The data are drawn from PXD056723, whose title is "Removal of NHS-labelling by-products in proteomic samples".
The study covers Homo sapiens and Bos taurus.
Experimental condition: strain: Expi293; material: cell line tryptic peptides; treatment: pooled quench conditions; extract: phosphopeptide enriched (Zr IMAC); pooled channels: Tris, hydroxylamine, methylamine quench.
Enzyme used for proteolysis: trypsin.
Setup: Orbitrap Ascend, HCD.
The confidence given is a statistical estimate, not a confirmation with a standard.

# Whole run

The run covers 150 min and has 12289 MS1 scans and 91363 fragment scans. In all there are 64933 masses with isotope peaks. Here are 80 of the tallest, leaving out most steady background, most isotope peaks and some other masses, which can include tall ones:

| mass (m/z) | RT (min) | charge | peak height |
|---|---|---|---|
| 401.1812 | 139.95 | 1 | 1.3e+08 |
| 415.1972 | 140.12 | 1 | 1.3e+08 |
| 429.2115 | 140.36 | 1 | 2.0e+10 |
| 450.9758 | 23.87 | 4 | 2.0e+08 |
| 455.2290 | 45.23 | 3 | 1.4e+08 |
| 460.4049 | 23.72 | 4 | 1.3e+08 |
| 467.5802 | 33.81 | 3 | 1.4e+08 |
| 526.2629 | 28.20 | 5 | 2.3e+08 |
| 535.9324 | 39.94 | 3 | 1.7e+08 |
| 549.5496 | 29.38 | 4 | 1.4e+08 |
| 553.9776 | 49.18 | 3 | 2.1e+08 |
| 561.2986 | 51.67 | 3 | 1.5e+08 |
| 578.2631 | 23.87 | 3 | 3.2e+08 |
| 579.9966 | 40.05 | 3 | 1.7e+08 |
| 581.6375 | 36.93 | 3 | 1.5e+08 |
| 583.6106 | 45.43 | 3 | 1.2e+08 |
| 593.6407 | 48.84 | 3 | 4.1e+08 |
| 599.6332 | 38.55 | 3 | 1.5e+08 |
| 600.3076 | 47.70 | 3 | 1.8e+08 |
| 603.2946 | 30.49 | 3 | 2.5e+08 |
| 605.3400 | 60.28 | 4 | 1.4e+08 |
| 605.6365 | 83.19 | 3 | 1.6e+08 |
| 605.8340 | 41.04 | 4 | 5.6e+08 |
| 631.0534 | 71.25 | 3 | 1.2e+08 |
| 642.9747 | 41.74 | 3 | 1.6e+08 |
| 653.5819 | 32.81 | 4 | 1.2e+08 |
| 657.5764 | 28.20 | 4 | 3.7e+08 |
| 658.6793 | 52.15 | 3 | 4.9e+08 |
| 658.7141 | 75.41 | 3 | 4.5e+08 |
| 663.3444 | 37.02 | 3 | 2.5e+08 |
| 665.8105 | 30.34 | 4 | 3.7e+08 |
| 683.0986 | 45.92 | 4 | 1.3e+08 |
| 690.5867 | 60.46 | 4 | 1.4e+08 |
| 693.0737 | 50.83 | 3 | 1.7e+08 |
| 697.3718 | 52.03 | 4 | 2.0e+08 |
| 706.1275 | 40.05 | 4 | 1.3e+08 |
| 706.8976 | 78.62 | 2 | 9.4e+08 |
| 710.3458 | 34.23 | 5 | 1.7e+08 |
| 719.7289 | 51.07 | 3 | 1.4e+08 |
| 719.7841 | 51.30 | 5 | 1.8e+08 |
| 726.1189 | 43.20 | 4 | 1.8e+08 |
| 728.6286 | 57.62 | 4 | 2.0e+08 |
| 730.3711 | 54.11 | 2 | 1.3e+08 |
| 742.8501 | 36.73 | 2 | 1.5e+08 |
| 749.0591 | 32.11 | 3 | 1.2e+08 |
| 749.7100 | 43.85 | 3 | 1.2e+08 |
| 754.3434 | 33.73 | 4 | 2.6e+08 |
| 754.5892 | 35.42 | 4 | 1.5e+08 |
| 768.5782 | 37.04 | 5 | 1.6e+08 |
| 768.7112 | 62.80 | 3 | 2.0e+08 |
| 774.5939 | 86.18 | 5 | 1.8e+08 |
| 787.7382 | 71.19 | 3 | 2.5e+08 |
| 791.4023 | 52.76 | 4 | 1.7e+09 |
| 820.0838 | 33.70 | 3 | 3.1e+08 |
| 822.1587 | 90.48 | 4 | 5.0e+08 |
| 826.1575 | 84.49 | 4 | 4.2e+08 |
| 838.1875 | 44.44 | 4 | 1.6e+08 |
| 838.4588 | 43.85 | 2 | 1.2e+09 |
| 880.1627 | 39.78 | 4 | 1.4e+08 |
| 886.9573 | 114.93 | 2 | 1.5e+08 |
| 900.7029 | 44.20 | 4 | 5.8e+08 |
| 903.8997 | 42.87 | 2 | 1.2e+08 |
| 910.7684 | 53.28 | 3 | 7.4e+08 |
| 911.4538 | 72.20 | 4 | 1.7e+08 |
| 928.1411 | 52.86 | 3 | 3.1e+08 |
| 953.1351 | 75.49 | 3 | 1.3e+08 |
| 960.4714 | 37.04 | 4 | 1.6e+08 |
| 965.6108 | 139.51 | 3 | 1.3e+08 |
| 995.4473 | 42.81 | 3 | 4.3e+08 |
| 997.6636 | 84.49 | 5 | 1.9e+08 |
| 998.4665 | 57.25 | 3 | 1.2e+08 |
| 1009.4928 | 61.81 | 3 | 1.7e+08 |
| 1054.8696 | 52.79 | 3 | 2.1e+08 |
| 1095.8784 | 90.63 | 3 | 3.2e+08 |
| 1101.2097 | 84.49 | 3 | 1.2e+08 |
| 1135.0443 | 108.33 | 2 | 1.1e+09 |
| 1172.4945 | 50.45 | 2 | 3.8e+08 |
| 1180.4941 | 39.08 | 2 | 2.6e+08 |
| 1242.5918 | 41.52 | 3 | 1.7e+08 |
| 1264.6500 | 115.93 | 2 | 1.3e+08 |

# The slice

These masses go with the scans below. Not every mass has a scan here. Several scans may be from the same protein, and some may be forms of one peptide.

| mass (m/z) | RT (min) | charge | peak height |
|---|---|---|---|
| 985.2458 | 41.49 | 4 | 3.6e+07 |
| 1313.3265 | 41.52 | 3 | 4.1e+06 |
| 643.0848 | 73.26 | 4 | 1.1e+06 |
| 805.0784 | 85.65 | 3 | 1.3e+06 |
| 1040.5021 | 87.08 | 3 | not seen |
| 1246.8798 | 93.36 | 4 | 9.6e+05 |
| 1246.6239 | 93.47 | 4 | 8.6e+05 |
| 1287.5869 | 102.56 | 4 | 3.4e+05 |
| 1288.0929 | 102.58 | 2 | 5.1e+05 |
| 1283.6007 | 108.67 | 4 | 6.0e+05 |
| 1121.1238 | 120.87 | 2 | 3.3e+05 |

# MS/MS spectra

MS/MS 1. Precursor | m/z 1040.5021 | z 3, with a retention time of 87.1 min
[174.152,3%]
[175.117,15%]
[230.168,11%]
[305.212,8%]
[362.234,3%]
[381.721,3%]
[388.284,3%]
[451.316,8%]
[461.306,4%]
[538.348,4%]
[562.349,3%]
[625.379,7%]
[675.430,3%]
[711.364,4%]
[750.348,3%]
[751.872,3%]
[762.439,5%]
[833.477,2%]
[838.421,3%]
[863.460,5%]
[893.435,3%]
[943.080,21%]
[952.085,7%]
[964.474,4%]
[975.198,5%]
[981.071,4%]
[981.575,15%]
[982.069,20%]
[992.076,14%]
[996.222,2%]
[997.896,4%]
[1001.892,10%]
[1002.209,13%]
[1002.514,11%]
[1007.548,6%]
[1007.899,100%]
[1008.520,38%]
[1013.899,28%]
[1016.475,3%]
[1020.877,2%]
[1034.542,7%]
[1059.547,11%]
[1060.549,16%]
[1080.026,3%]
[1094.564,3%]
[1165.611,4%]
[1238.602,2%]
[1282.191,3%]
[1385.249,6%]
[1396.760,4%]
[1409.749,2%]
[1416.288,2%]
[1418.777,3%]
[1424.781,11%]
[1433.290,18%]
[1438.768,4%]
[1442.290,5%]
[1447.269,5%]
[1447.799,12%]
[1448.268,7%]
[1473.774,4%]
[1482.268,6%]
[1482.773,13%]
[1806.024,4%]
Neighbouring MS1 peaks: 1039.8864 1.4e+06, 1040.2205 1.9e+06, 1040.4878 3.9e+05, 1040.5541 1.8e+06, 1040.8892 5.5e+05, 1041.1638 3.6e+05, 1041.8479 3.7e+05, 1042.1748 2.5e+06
Sequences that fit:
#1 [TMTpro]-RFS[Phospho]ADEQFFSVGQAASSSAHSSK[TMTpro] [probable]
#2 [TMTpro]-RFSADEQFFS[Phospho]VGQAASSSAHSSK[TMTpro] [unlikely]
The doubt is over which residue is modified.
Ion assignments for the first candidate: {"intact tag": 305.21, "y4++": 381.72, "y1+": 451.32, "b1+": 461.31, "y2+": 538.35, "y3+": 625.38, "y12++": 711.36, "y4+": 762.44, "y5+": 833.48, "b5-H3PO4+": 863.46, "b13-H3PO4++": 893.44, "b15-H3PO4++": 964.47, "y7+": 1007.55, "y18++": 1080.03, "y8+": 1094.56, "y9+": 1165.61}

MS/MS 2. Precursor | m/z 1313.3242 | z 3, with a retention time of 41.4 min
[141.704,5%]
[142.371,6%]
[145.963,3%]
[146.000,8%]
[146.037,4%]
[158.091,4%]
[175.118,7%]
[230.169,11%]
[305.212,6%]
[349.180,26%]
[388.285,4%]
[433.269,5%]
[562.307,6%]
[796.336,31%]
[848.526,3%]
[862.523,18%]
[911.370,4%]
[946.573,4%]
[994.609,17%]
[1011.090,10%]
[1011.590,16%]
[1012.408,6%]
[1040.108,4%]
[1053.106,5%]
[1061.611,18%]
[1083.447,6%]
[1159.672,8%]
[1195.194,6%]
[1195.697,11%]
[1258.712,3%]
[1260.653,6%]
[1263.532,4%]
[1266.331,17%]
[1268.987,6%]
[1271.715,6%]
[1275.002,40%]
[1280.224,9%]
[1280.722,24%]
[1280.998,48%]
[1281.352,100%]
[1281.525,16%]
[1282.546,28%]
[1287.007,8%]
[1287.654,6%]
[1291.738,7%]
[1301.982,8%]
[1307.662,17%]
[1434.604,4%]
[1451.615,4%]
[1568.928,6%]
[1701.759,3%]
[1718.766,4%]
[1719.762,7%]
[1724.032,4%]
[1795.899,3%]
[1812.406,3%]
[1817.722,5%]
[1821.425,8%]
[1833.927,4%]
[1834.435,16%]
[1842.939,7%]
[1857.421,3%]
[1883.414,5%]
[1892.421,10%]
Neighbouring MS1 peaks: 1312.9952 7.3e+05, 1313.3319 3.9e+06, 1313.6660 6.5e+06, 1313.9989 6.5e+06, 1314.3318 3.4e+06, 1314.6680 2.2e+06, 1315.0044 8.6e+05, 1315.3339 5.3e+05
Sequences that fit:
#1 [TMTpro]-QEK[TMTpro]PAEK[TMTpro]PAETPVATS[Phospho]PTATDSTSGDSSR [probable]
Ion assignments: {"y1-NH3+": 158.09, "y1+": 175.12, "intact tag": 305.21, "y3+": 349.18, "b1+": 433.27, "b2+": 562.31, "y8+": 796.34, "b7++": 862.52, "y9+": 911.37, "b9++": 946.57, "b3+": 994.61, "b10++": 1011.09, "b10++ isotope": 1011.59, "y10+": 1012.41, "b11-NH3++": 1053.11, "b11++": 1061.61, "y11+": 1083.45, "b13++": 1159.67, "b14++": 1195.19, "b14++ isotope": 1195.70, "y13-H2O+": 1263.53, "b16-H3PO4++": 1280.22, "b16-H3PO4++ isotope": 1280.72, "b6+": 1291.74, "y15-H3PO4+": 1451.62, "y18-H3PO4+": 1718.77, "y18-H3PO4+ isotope": 1719.76, "b7+": 1724.03}

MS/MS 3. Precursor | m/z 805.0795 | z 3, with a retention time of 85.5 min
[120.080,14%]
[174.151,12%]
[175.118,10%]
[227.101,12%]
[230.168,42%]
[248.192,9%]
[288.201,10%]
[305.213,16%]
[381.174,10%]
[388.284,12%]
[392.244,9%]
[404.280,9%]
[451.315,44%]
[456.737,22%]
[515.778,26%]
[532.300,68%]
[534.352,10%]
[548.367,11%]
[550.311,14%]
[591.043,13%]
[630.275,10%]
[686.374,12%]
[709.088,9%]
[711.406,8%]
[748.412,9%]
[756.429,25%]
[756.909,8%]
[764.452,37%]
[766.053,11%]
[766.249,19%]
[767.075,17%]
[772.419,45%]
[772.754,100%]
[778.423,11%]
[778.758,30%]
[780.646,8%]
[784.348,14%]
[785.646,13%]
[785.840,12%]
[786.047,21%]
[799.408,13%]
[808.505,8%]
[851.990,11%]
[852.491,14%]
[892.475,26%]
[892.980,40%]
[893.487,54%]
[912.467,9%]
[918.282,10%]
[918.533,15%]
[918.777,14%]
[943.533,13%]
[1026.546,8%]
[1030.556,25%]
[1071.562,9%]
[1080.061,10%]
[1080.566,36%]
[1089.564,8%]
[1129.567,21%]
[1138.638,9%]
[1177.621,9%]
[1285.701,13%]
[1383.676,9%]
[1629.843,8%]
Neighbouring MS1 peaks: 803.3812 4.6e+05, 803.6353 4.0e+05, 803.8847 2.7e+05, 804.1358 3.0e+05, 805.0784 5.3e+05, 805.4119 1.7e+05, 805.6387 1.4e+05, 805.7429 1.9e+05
Sequences that fit:
#1 [TMTpro]-TGS[Phospho]PGPELLFHEGQQK[TMTpro] [probable]
#2 [TMTpro]-T[Phospho]GSPGPELLFHEGQQK[TMTpro] [unlikely]
The doubt is over which residue is modified.
Ion assignments for the first candidate: {"imm F": 120.08, "intact tag": 305.21, "int(PGPE)": 381.17, "y1+": 451.32, "y6++": 515.78, "b3-H3PO4+": 532.30, "b3+": 630.28, "b5-H3PO4+": 686.37, "y4+": 764.45, "precursor-H3PO4+++": 772.42, "precursor-H3PO4+++ isotope": 772.75, "b5+": 784.35, "precursor-NH3+++": 799.41, "y13++": 892.48, "y13++ isotope": 892.98, "y5+": 893.49, "b7-H3PO4+": 912.47, "y6+": 1030.56, "b9-H3PO4+": 1138.64, "y7+": 1177.62, "b10-H3PO4+": 1285.70, "b10+": 1383.68}

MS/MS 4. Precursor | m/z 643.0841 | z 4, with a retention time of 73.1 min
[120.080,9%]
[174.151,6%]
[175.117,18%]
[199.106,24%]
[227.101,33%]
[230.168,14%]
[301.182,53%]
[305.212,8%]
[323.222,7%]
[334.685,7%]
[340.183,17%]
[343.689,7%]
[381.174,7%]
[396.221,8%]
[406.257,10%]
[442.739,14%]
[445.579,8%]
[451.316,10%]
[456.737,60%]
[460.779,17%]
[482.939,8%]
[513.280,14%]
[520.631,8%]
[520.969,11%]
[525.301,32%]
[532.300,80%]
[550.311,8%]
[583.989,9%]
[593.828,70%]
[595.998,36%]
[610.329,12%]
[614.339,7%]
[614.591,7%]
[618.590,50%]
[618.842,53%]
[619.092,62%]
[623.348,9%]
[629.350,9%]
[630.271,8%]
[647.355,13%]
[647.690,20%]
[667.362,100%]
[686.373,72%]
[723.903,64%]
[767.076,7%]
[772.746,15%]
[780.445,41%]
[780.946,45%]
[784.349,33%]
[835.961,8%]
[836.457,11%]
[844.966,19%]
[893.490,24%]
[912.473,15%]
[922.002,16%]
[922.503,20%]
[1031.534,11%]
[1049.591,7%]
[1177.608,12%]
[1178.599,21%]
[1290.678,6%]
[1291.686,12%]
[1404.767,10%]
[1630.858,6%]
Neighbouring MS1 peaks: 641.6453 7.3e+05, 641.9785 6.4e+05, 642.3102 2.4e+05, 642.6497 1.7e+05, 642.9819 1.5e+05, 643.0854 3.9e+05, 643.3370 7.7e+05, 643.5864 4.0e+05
Against scan 3, this peptide measures about 156.09 Da heavier. The peaks in common include that scan's b3+ and b5+. Moved by the same mass, divided by the ion's charge: scan 3's y5+ to 1049.59 (y6+ here), y6++ to 593.83 (y7++ here).
Sequences that fit:
#1 [TMTpro]-TGS[Phospho]PGPELLFHEGQQK[TMTpro]R [confident]
Ion assignments: {"imm F": 120.08, "y1+": 175.12, "int(PE-CO)": 199.11, "int(PE)": 227.10, "intact tag": 305.21, "int(PEL)": 340.18, "int(PGPE)": 381.17, "y7+++": 396.22, "b1+": 406.26, "y5++": 460.78, "y9+++": 482.94, "y10+++": 520.63, "y10+++ isotope": 520.97, "y6++": 525.30, "b3-H3PO4+": 532.30, "y7++": 593.83, "y12+++": 596.00, "precursor-H3PO4++++": 618.59, "precursor-H3PO4++++ isotope": 618.84, "precursor-H3PO4++++ 2nd isotope": 619.09, "b4-H3PO4+": 629.35, "b3+": 630.27, "y14+++": 647.36, "y14+++ isotope": 647.69, "y8++": 667.36, "b5-H3PO4+": 686.37, "y9++": 723.90, "y10++": 780.45, "y10++ isotope": 780.95, "b5+": 784.35, "y11-H2O++": 835.96, "y11-NH3++": 836.46, "y11++": 844.97, "y12++": 893.49, "b7-H3PO4+": 912.47, "y13++": 922.00, "y13++ isotope": 922.50, "y6+": 1049.59}

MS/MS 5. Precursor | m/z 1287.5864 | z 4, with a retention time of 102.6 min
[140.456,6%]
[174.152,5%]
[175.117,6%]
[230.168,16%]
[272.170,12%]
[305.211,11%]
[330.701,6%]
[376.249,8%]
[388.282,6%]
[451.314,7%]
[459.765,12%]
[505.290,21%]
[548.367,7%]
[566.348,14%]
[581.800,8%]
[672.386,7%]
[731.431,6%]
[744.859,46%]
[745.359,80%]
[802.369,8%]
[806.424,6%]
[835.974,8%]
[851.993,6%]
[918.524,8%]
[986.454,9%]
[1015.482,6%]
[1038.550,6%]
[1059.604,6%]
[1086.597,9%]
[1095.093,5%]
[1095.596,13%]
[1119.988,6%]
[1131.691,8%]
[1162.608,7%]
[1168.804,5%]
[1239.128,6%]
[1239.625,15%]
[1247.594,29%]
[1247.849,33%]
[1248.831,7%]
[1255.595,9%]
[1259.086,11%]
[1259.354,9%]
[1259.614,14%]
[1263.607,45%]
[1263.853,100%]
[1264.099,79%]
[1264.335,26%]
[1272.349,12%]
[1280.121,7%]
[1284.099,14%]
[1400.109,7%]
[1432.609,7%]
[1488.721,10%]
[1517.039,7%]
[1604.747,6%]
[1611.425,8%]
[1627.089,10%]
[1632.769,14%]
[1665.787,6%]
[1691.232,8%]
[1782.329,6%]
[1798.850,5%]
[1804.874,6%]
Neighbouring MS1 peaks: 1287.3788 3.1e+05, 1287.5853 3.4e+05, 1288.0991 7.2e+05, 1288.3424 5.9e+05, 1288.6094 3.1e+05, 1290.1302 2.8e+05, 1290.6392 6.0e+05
Sequences that fit:
#1 [TMTpro]-AEPPK[TMTpro]PEVVDS[Phospho]TESIPVSDEDSDAM[Oxidation]VDDPNDEDFVPFRPR [unlikely]
#2 [TMTpro]-AEPPK[TMTpro]PEVVDSTES[Phospho]IPVSDEDSDAM[Oxidation]VDDPNDEDFVPFRPR [unlikely]
#3 [TMTpro]-AEPPK[TMTpro]PEVVDSTESIPVS[Phospho]DEDSDAM[Oxidation]VDDPNDEDFVPFRPR [unlikely]
#4 [TMTpro]-AEPPK[TMTpro]PEVVDSTESIPVSDEDS[Phospho]DAM[Oxidation]VDDPNDEDFVPFRPR [unlikely]
The doubt is over which residue is modified.
Ion assignments for the first candidate: {"y1+": 175.12, "y2+": 272.17, "intact tag": 305.21, "b1+": 376.25, "y7++": 459.77, "b2+": 505.29, "b5++": 566.35, "y9++": 581.80, "y5+": 672.39, "y12++": 744.86, "y12++ isotope": 745.36, "y13++": 802.37, "b10++": 835.97, "y7+": 918.52, "b5+": 1131.69, "y10-H2O+": 1259.61, "y12+": 1488.72}

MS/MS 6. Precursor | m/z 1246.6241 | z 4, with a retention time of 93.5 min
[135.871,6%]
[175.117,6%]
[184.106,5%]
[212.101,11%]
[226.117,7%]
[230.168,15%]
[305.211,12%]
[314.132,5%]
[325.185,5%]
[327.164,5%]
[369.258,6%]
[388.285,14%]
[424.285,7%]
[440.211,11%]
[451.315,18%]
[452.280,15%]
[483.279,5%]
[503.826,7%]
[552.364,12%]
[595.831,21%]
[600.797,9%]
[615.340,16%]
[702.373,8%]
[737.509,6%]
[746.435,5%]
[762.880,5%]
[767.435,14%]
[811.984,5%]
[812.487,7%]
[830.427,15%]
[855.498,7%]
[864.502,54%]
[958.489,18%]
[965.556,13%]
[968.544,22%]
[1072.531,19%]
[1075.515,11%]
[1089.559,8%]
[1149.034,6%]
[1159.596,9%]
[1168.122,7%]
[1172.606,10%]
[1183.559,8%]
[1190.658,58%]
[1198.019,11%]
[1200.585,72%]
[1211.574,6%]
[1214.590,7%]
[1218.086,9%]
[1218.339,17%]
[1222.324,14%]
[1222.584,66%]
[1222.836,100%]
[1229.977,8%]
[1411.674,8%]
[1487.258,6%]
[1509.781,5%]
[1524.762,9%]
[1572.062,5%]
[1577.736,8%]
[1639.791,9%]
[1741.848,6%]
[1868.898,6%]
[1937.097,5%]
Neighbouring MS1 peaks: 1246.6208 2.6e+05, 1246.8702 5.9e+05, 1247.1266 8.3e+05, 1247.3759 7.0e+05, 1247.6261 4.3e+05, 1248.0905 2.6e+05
Sequences that fit:
#1 [TMTpro]-FYSQQNQPNLDTQSGPESLLNSQS[Phospho]PESK[TMTpro]PQTPSQTK[TMTpro] [possible]
#2 [TMTpro]-FYSQQNQPNLDTQSGPESLLNS[Phospho]QSPESK[TMTpro]PQTPSQTK[TMTpro] [unlikely]
#3 [TMTpro]-FYSQQNQPNLDTQSGPES[Phospho]LLNSQSPESK[TMTpro]PQTPSQTK[TMTpro] [unlikely]
#4 [TMTpro]-FYSQQNQPNLDTQS[Phospho]GPESLLNSQSPESK[TMTpro]PQTPSQTK[TMTpro] [unlikely]
The doubt is over which residue is modified.
Ion assignments for the first candidate: {"int(PN-CO)": 184.11, "int(PN)": 212.10, "int(QP)": 226.12, "intact tag": 305.21, "int(PES)": 314.13, "int(PNL)": 325.19, "int(PQT)": 327.16, "a1+": 424.29, "int(PNLD)": 440.21, "y1+": 451.32, "b1+": 452.28, "y6++": 483.28, "y2+": 552.36, "y8++": 595.83, "b2+": 615.34, "b3+": 702.37, "int(PESK[TMTpro])": 746.44, "y9++": 811.98, "y9++ isotope": 812.49, "b4+": 830.43, "y10++": 855.50, "y5+": 864.50, "b5+": 958.49, "y6+": 965.56, "y12++": 968.54, "b6+": 1072.53, "y15++": 1159.60, "b7-NH3+": 1183.56, "y8+": 1190.66, "b7+": 1200.59, "b9+": 1411.67, "b10+": 1524.76, "b11+": 1639.79, "b13+": 1868.90}

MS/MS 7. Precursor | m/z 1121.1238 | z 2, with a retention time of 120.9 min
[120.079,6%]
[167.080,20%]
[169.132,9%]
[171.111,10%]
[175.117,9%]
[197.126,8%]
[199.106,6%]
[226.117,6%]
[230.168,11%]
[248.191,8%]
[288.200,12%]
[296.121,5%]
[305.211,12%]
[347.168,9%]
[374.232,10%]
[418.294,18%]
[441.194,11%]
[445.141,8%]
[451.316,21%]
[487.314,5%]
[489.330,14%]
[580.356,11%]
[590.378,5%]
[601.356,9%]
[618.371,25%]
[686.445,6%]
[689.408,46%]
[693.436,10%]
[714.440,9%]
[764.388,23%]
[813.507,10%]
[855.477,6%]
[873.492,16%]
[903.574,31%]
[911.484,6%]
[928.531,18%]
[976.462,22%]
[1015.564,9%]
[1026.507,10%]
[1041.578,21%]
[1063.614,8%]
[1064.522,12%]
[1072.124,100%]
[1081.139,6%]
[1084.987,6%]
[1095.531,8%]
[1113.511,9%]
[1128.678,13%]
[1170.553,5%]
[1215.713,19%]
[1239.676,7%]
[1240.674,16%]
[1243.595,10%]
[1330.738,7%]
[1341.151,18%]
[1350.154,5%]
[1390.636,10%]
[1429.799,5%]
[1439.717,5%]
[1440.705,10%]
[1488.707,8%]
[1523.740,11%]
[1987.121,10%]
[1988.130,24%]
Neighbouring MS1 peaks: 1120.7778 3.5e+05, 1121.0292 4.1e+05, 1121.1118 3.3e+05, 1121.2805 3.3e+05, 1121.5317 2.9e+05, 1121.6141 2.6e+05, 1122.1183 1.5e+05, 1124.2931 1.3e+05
Sequences that fit:
#1 [TMTpro]-S[Phospho]LNLVDSPQPLLEK[TMTpro] [confident]
Ion assignments: {"intact tag": 305.21, "y1+": 451.32, "b2-H3PO4+": 487.31, "y2+": 580.36, "b3-H3PO4+": 601.36, "y3+": 693.44, "b4-H3PO4+": 714.44, "b5-H3PO4+": 813.51, "y5+": 903.57, "b5+": 911.48, "b6-H3PO4+": 928.53, "b7-H3PO4+": 1015.56, "b6+": 1026.51, "precursor-H3PO4++": 1072.12, "b7-H2O+": 1095.53, "y7+": 1128.68, "y8+": 1215.71, "b9-H3PO4+": 1240.67, "y9+": 1330.74, "y10+": 1429.80}

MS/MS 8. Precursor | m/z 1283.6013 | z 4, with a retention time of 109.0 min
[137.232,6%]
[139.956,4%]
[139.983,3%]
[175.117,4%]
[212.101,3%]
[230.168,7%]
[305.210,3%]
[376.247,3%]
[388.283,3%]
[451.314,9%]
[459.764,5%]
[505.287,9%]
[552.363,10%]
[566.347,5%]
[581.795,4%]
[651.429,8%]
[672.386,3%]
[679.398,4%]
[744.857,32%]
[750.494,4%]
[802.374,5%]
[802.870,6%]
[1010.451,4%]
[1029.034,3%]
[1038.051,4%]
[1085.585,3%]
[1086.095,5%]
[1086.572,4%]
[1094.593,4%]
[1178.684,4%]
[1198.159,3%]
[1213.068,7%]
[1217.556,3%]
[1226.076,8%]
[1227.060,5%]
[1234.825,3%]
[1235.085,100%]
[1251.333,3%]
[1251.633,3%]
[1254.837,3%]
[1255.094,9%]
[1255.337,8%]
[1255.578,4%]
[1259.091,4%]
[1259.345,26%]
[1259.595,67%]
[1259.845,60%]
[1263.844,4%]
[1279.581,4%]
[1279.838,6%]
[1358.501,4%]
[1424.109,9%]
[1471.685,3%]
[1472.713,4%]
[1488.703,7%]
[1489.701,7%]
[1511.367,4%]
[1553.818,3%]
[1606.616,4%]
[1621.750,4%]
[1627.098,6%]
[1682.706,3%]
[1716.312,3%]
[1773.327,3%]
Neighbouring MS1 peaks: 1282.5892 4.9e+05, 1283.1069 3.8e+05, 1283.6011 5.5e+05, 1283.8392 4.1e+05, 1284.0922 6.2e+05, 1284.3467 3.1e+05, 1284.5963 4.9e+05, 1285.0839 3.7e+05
Sequences that fit:
#1 [TMTpro]-AEPPK[TMTpro]PEVVDSTESIPVS[Phospho]DEDSDAMVDDPNDEDFVPFRPR [unlikely]
#2 [TMTpro]-AEPPK[TMTpro]PEVVDSTESIPVSDEDS[Phospho]DAMVDDPNDEDFVPFRPR [unlikely]
#3 [TMTpro]-AEPPK[TMTpro]PEVVDS[Phospho]TESIPVSDEDSDAMVDDPNDEDFVPFRPR [unlikely]
#4 [TMTpro]-AEPPK[TMTpro]PEVVDSTES[Phospho]IPVSDEDSDAMVDDPNDEDFVPFRPR [unlikely]
The doubt is over which residue is modified.
Ion assignments for the first candidate: {"y1+": 175.12, "intact tag": 305.21, "b1+": 376.25, "y7++": 459.76, "b2+": 505.29, "b5++": 566.35, "y9++": 581.80, "y5+": 672.39, "b7++": 679.40, "y12++": 744.86, "y13++": 802.37, "y13++ isotope": 802.87, "y17++": 1010.45, "b14-H2O++": 1029.03, "b14++": 1038.05, "b15-H2O++": 1085.59, "b15-H2O++ isotope": 1086.10, "b15++": 1094.59, "precursor-H3PO4++++": 1259.09, "y10-H2O+": 1259.60, "y12-NH3+": 1471.69, "y12+": 1488.70, "y12+ isotope": 1489.70, "b28-H3PO4++": 1773.33}

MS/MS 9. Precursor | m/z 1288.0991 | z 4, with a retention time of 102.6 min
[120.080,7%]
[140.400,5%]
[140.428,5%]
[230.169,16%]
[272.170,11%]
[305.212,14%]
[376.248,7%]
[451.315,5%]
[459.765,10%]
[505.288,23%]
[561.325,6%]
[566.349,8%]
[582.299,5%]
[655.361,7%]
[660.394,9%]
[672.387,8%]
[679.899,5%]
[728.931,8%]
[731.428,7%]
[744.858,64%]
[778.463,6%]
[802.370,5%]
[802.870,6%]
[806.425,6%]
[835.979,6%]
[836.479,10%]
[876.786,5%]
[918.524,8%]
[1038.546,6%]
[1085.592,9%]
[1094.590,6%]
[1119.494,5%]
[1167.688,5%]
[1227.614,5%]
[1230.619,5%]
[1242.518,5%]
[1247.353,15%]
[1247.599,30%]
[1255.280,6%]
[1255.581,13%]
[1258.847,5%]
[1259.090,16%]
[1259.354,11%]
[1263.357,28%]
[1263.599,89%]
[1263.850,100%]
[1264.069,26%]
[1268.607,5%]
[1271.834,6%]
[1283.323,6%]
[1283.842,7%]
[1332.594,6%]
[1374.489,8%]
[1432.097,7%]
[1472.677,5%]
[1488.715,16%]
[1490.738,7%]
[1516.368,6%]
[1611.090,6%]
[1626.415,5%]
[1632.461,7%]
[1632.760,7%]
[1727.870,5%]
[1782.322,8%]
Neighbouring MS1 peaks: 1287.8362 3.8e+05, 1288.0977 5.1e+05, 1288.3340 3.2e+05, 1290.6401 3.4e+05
Sequences that fit:
#1 [TMTpro]-AEPPK[TMTpro]PEVVDSTESIPVS[Phospho]DEDSDAM[Oxidation]VDDPNDEDFVPFRPR selected as M+2 [unlikely]
#2 [TMTpro]-AEPPK[TMTpro]PEVVDS[Phospho]TESIPVSDEDSDAM[Oxidation]VDDPNDEDFVPFRPR selected as M+2 [unlikely]
#3 [TMTpro]-AEPPK[TMTpro]PEVVDSTES[Phospho]IPVSDEDSDAM[Oxidation]VDDPNDEDFVPFRPR selected as M+2 [unlikely]
#4 [TMTpro]-AEPPK[TMTpro]PEVVDSTESIPVSDEDS[Phospho]DAM[Oxidation]VDDPNDEDFVPFRPR selected as M+2 [unlikely]
The doubt is over which residue is modified.
Ion assignments for the first candidate: {"imm F": 120.08, "y2+": 272.17, "intact tag": 305.21, "b1+": 376.25, "y7++": 459.77, "b2+": 505.29, "b5++": 566.35, "y5-NH3+": 655.36, "y5+": 672.39, "b8++": 728.93, "y12++": 744.86, "b9++": 778.46, "y13++": 802.37, "y13++ isotope": 802.87, "b10++": 835.98, "b10++ isotope": 836.48, "y7+": 918.52, "b15-H2O++": 1085.59, "b15++": 1094.59, "precursor-NH3++++": 1283.32, "y12+": 1488.72}

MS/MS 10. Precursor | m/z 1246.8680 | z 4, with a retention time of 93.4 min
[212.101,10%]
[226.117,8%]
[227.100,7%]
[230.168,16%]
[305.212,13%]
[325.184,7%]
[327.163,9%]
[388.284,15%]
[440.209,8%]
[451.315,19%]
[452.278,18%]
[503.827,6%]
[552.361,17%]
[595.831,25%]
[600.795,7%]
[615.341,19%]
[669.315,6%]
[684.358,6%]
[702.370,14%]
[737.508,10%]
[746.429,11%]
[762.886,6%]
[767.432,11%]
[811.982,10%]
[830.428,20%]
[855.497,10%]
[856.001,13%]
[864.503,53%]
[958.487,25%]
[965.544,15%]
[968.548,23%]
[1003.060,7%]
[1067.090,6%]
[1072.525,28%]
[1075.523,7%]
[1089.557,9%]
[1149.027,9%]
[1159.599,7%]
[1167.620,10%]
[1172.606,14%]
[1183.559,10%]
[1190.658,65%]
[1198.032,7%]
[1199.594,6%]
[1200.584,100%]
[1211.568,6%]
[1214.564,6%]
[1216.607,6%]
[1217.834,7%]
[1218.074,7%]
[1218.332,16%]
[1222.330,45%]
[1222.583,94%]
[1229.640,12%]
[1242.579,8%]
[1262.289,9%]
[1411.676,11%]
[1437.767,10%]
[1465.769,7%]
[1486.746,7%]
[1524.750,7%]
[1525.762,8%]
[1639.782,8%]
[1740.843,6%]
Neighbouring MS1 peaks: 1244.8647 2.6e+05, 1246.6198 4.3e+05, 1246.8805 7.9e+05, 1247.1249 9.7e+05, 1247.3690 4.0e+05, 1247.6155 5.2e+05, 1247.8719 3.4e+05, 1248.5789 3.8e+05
Sequences that fit:
#1 [TMTpro]-FYSQQNQPNLDTQSGPESLLNSQS[Phospho]PESK[TMTpro]PQTPSQTK[TMTpro] selected as M+1 [probable]
Ion assignments: {"int(PN)": 212.10, "int(QP)": 226.12, "int(PE)": 227.10, "intact tag": 305.21, "int(PNL)": 325.18, "int(PQT)": 327.16, "int(PNLD)": 440.21, "y1+": 451.32, "b1+": 452.28, "y2+": 552.36, "y8++": 595.83, "b2+": 615.34, "int(PNLDTQ)": 669.32, "b3-H2O+": 684.36, "b3+": 702.37, "int(PESK[TMTpro])": 746.43, "y9++": 811.98, "b4+": 830.43, "y10++": 855.50, "y10++ isotope": 856.00, "y5+": 864.50, "b5+": 958.49, "y6+": 965.54, "y12++": 968.55, "y13-H3PO4++": 1003.06, "y14-H3PO4++": 1067.09, "b6+": 1072.53, "y15++": 1159.60, "y16-H3PO4++": 1167.62, "b7-NH3+": 1183.56, "y8+": 1190.66, "b7+": 1200.58, "y16++": 1216.61, "b9+": 1411.68, "y22-H3PO4++": 1465.77, "b10+": 1524.75, "b10+ isotope": 1525.76, "b11+": 1639.78, "b12+": 1740.84}

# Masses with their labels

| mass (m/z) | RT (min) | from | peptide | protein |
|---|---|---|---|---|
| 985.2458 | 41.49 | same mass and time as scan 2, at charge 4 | [TMTpro]-QEK[TMTpro]PAEK[TMTpro]PAETPVATS[Phospho]PTATDSTSGDSSR | RAD23B |
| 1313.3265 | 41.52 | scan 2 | [TMTpro]-QEK[TMTpro]PAEK[TMTpro]PAETPVATS[Phospho]PTATDSTSGDSSR | RAD23B |
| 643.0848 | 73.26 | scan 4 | [TMTpro]-TGS[Phospho]PGPELLFHEGQQK[TMTpro]R | ZMYM3 |
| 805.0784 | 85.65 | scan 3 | [TMTpro]-TGS[Phospho]PGPELLFHEGQQK[TMTpro] (site uncertain) | ZMYM3 |
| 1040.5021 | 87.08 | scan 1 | [TMTpro]-RFS[Phospho]ADEQFFSVGQAASSSAHSSK[TMTpro] (site uncertain) | PHKA2 |
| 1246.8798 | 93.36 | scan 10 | [TMTpro]-FYSQQNQPNLDTQSGPESLLNSQS[Phospho]PESK[TMTpro]PQTPSQTK[TMTpro] selected as M+1 | ZMYM3 |
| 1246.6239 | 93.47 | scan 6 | [TMTpro]-FYSQQNQPNLDTQSGPESLLNSQS[Phospho]PESK[TMTpro]PQTPSQTK[TMTpro] (site uncertain) | ZMYM3 |
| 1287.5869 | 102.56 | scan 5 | [TMTpro]-AEPPK[TMTpro]PEVVDS[Phospho]TESIPVSDEDSDAM[Oxidation]VDDPNDEDFVPFRPR (only a guess) | ZMYM3, if the peptide is right |
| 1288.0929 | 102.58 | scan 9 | [TMTpro]-AEPPK[TMTpro]PEVVDSTESIPVS[Phospho]DEDSDAM[Oxidation]VDDPNDEDFVPFRPR selected as M+2 (only a guess) | ZMYM3, if the peptide is right |
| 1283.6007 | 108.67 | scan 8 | [TMTpro]-AEPPK[TMTpro]PEVVDSTESIPVS[Phospho]DEDSDAMVDDPNDEDFVPFRPR (site uncertain) | ZMYM3 |
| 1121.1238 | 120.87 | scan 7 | [TMTpro]-S[Phospho]LNLVDSPQPLLEK[TMTpro] | PHKA2 |

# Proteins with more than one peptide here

- Scans 1 and 7: 2 peptides of Phosphorylase b kinase regulatory subunit alpha, liver isoform (PHKA2, P46019). These scans cover residues 729-742 and 1013-1035 of its 1235 residues.
- Scans 3, 4, 6, 8 and 10: 4 peptides of Zinc finger MYM-type protein 3 (ZMYM3, Q14202). These scans cover residues 246-285, 462-478 and 751-786 of its 1370 residues. Scans 5 and 9 may belong here too.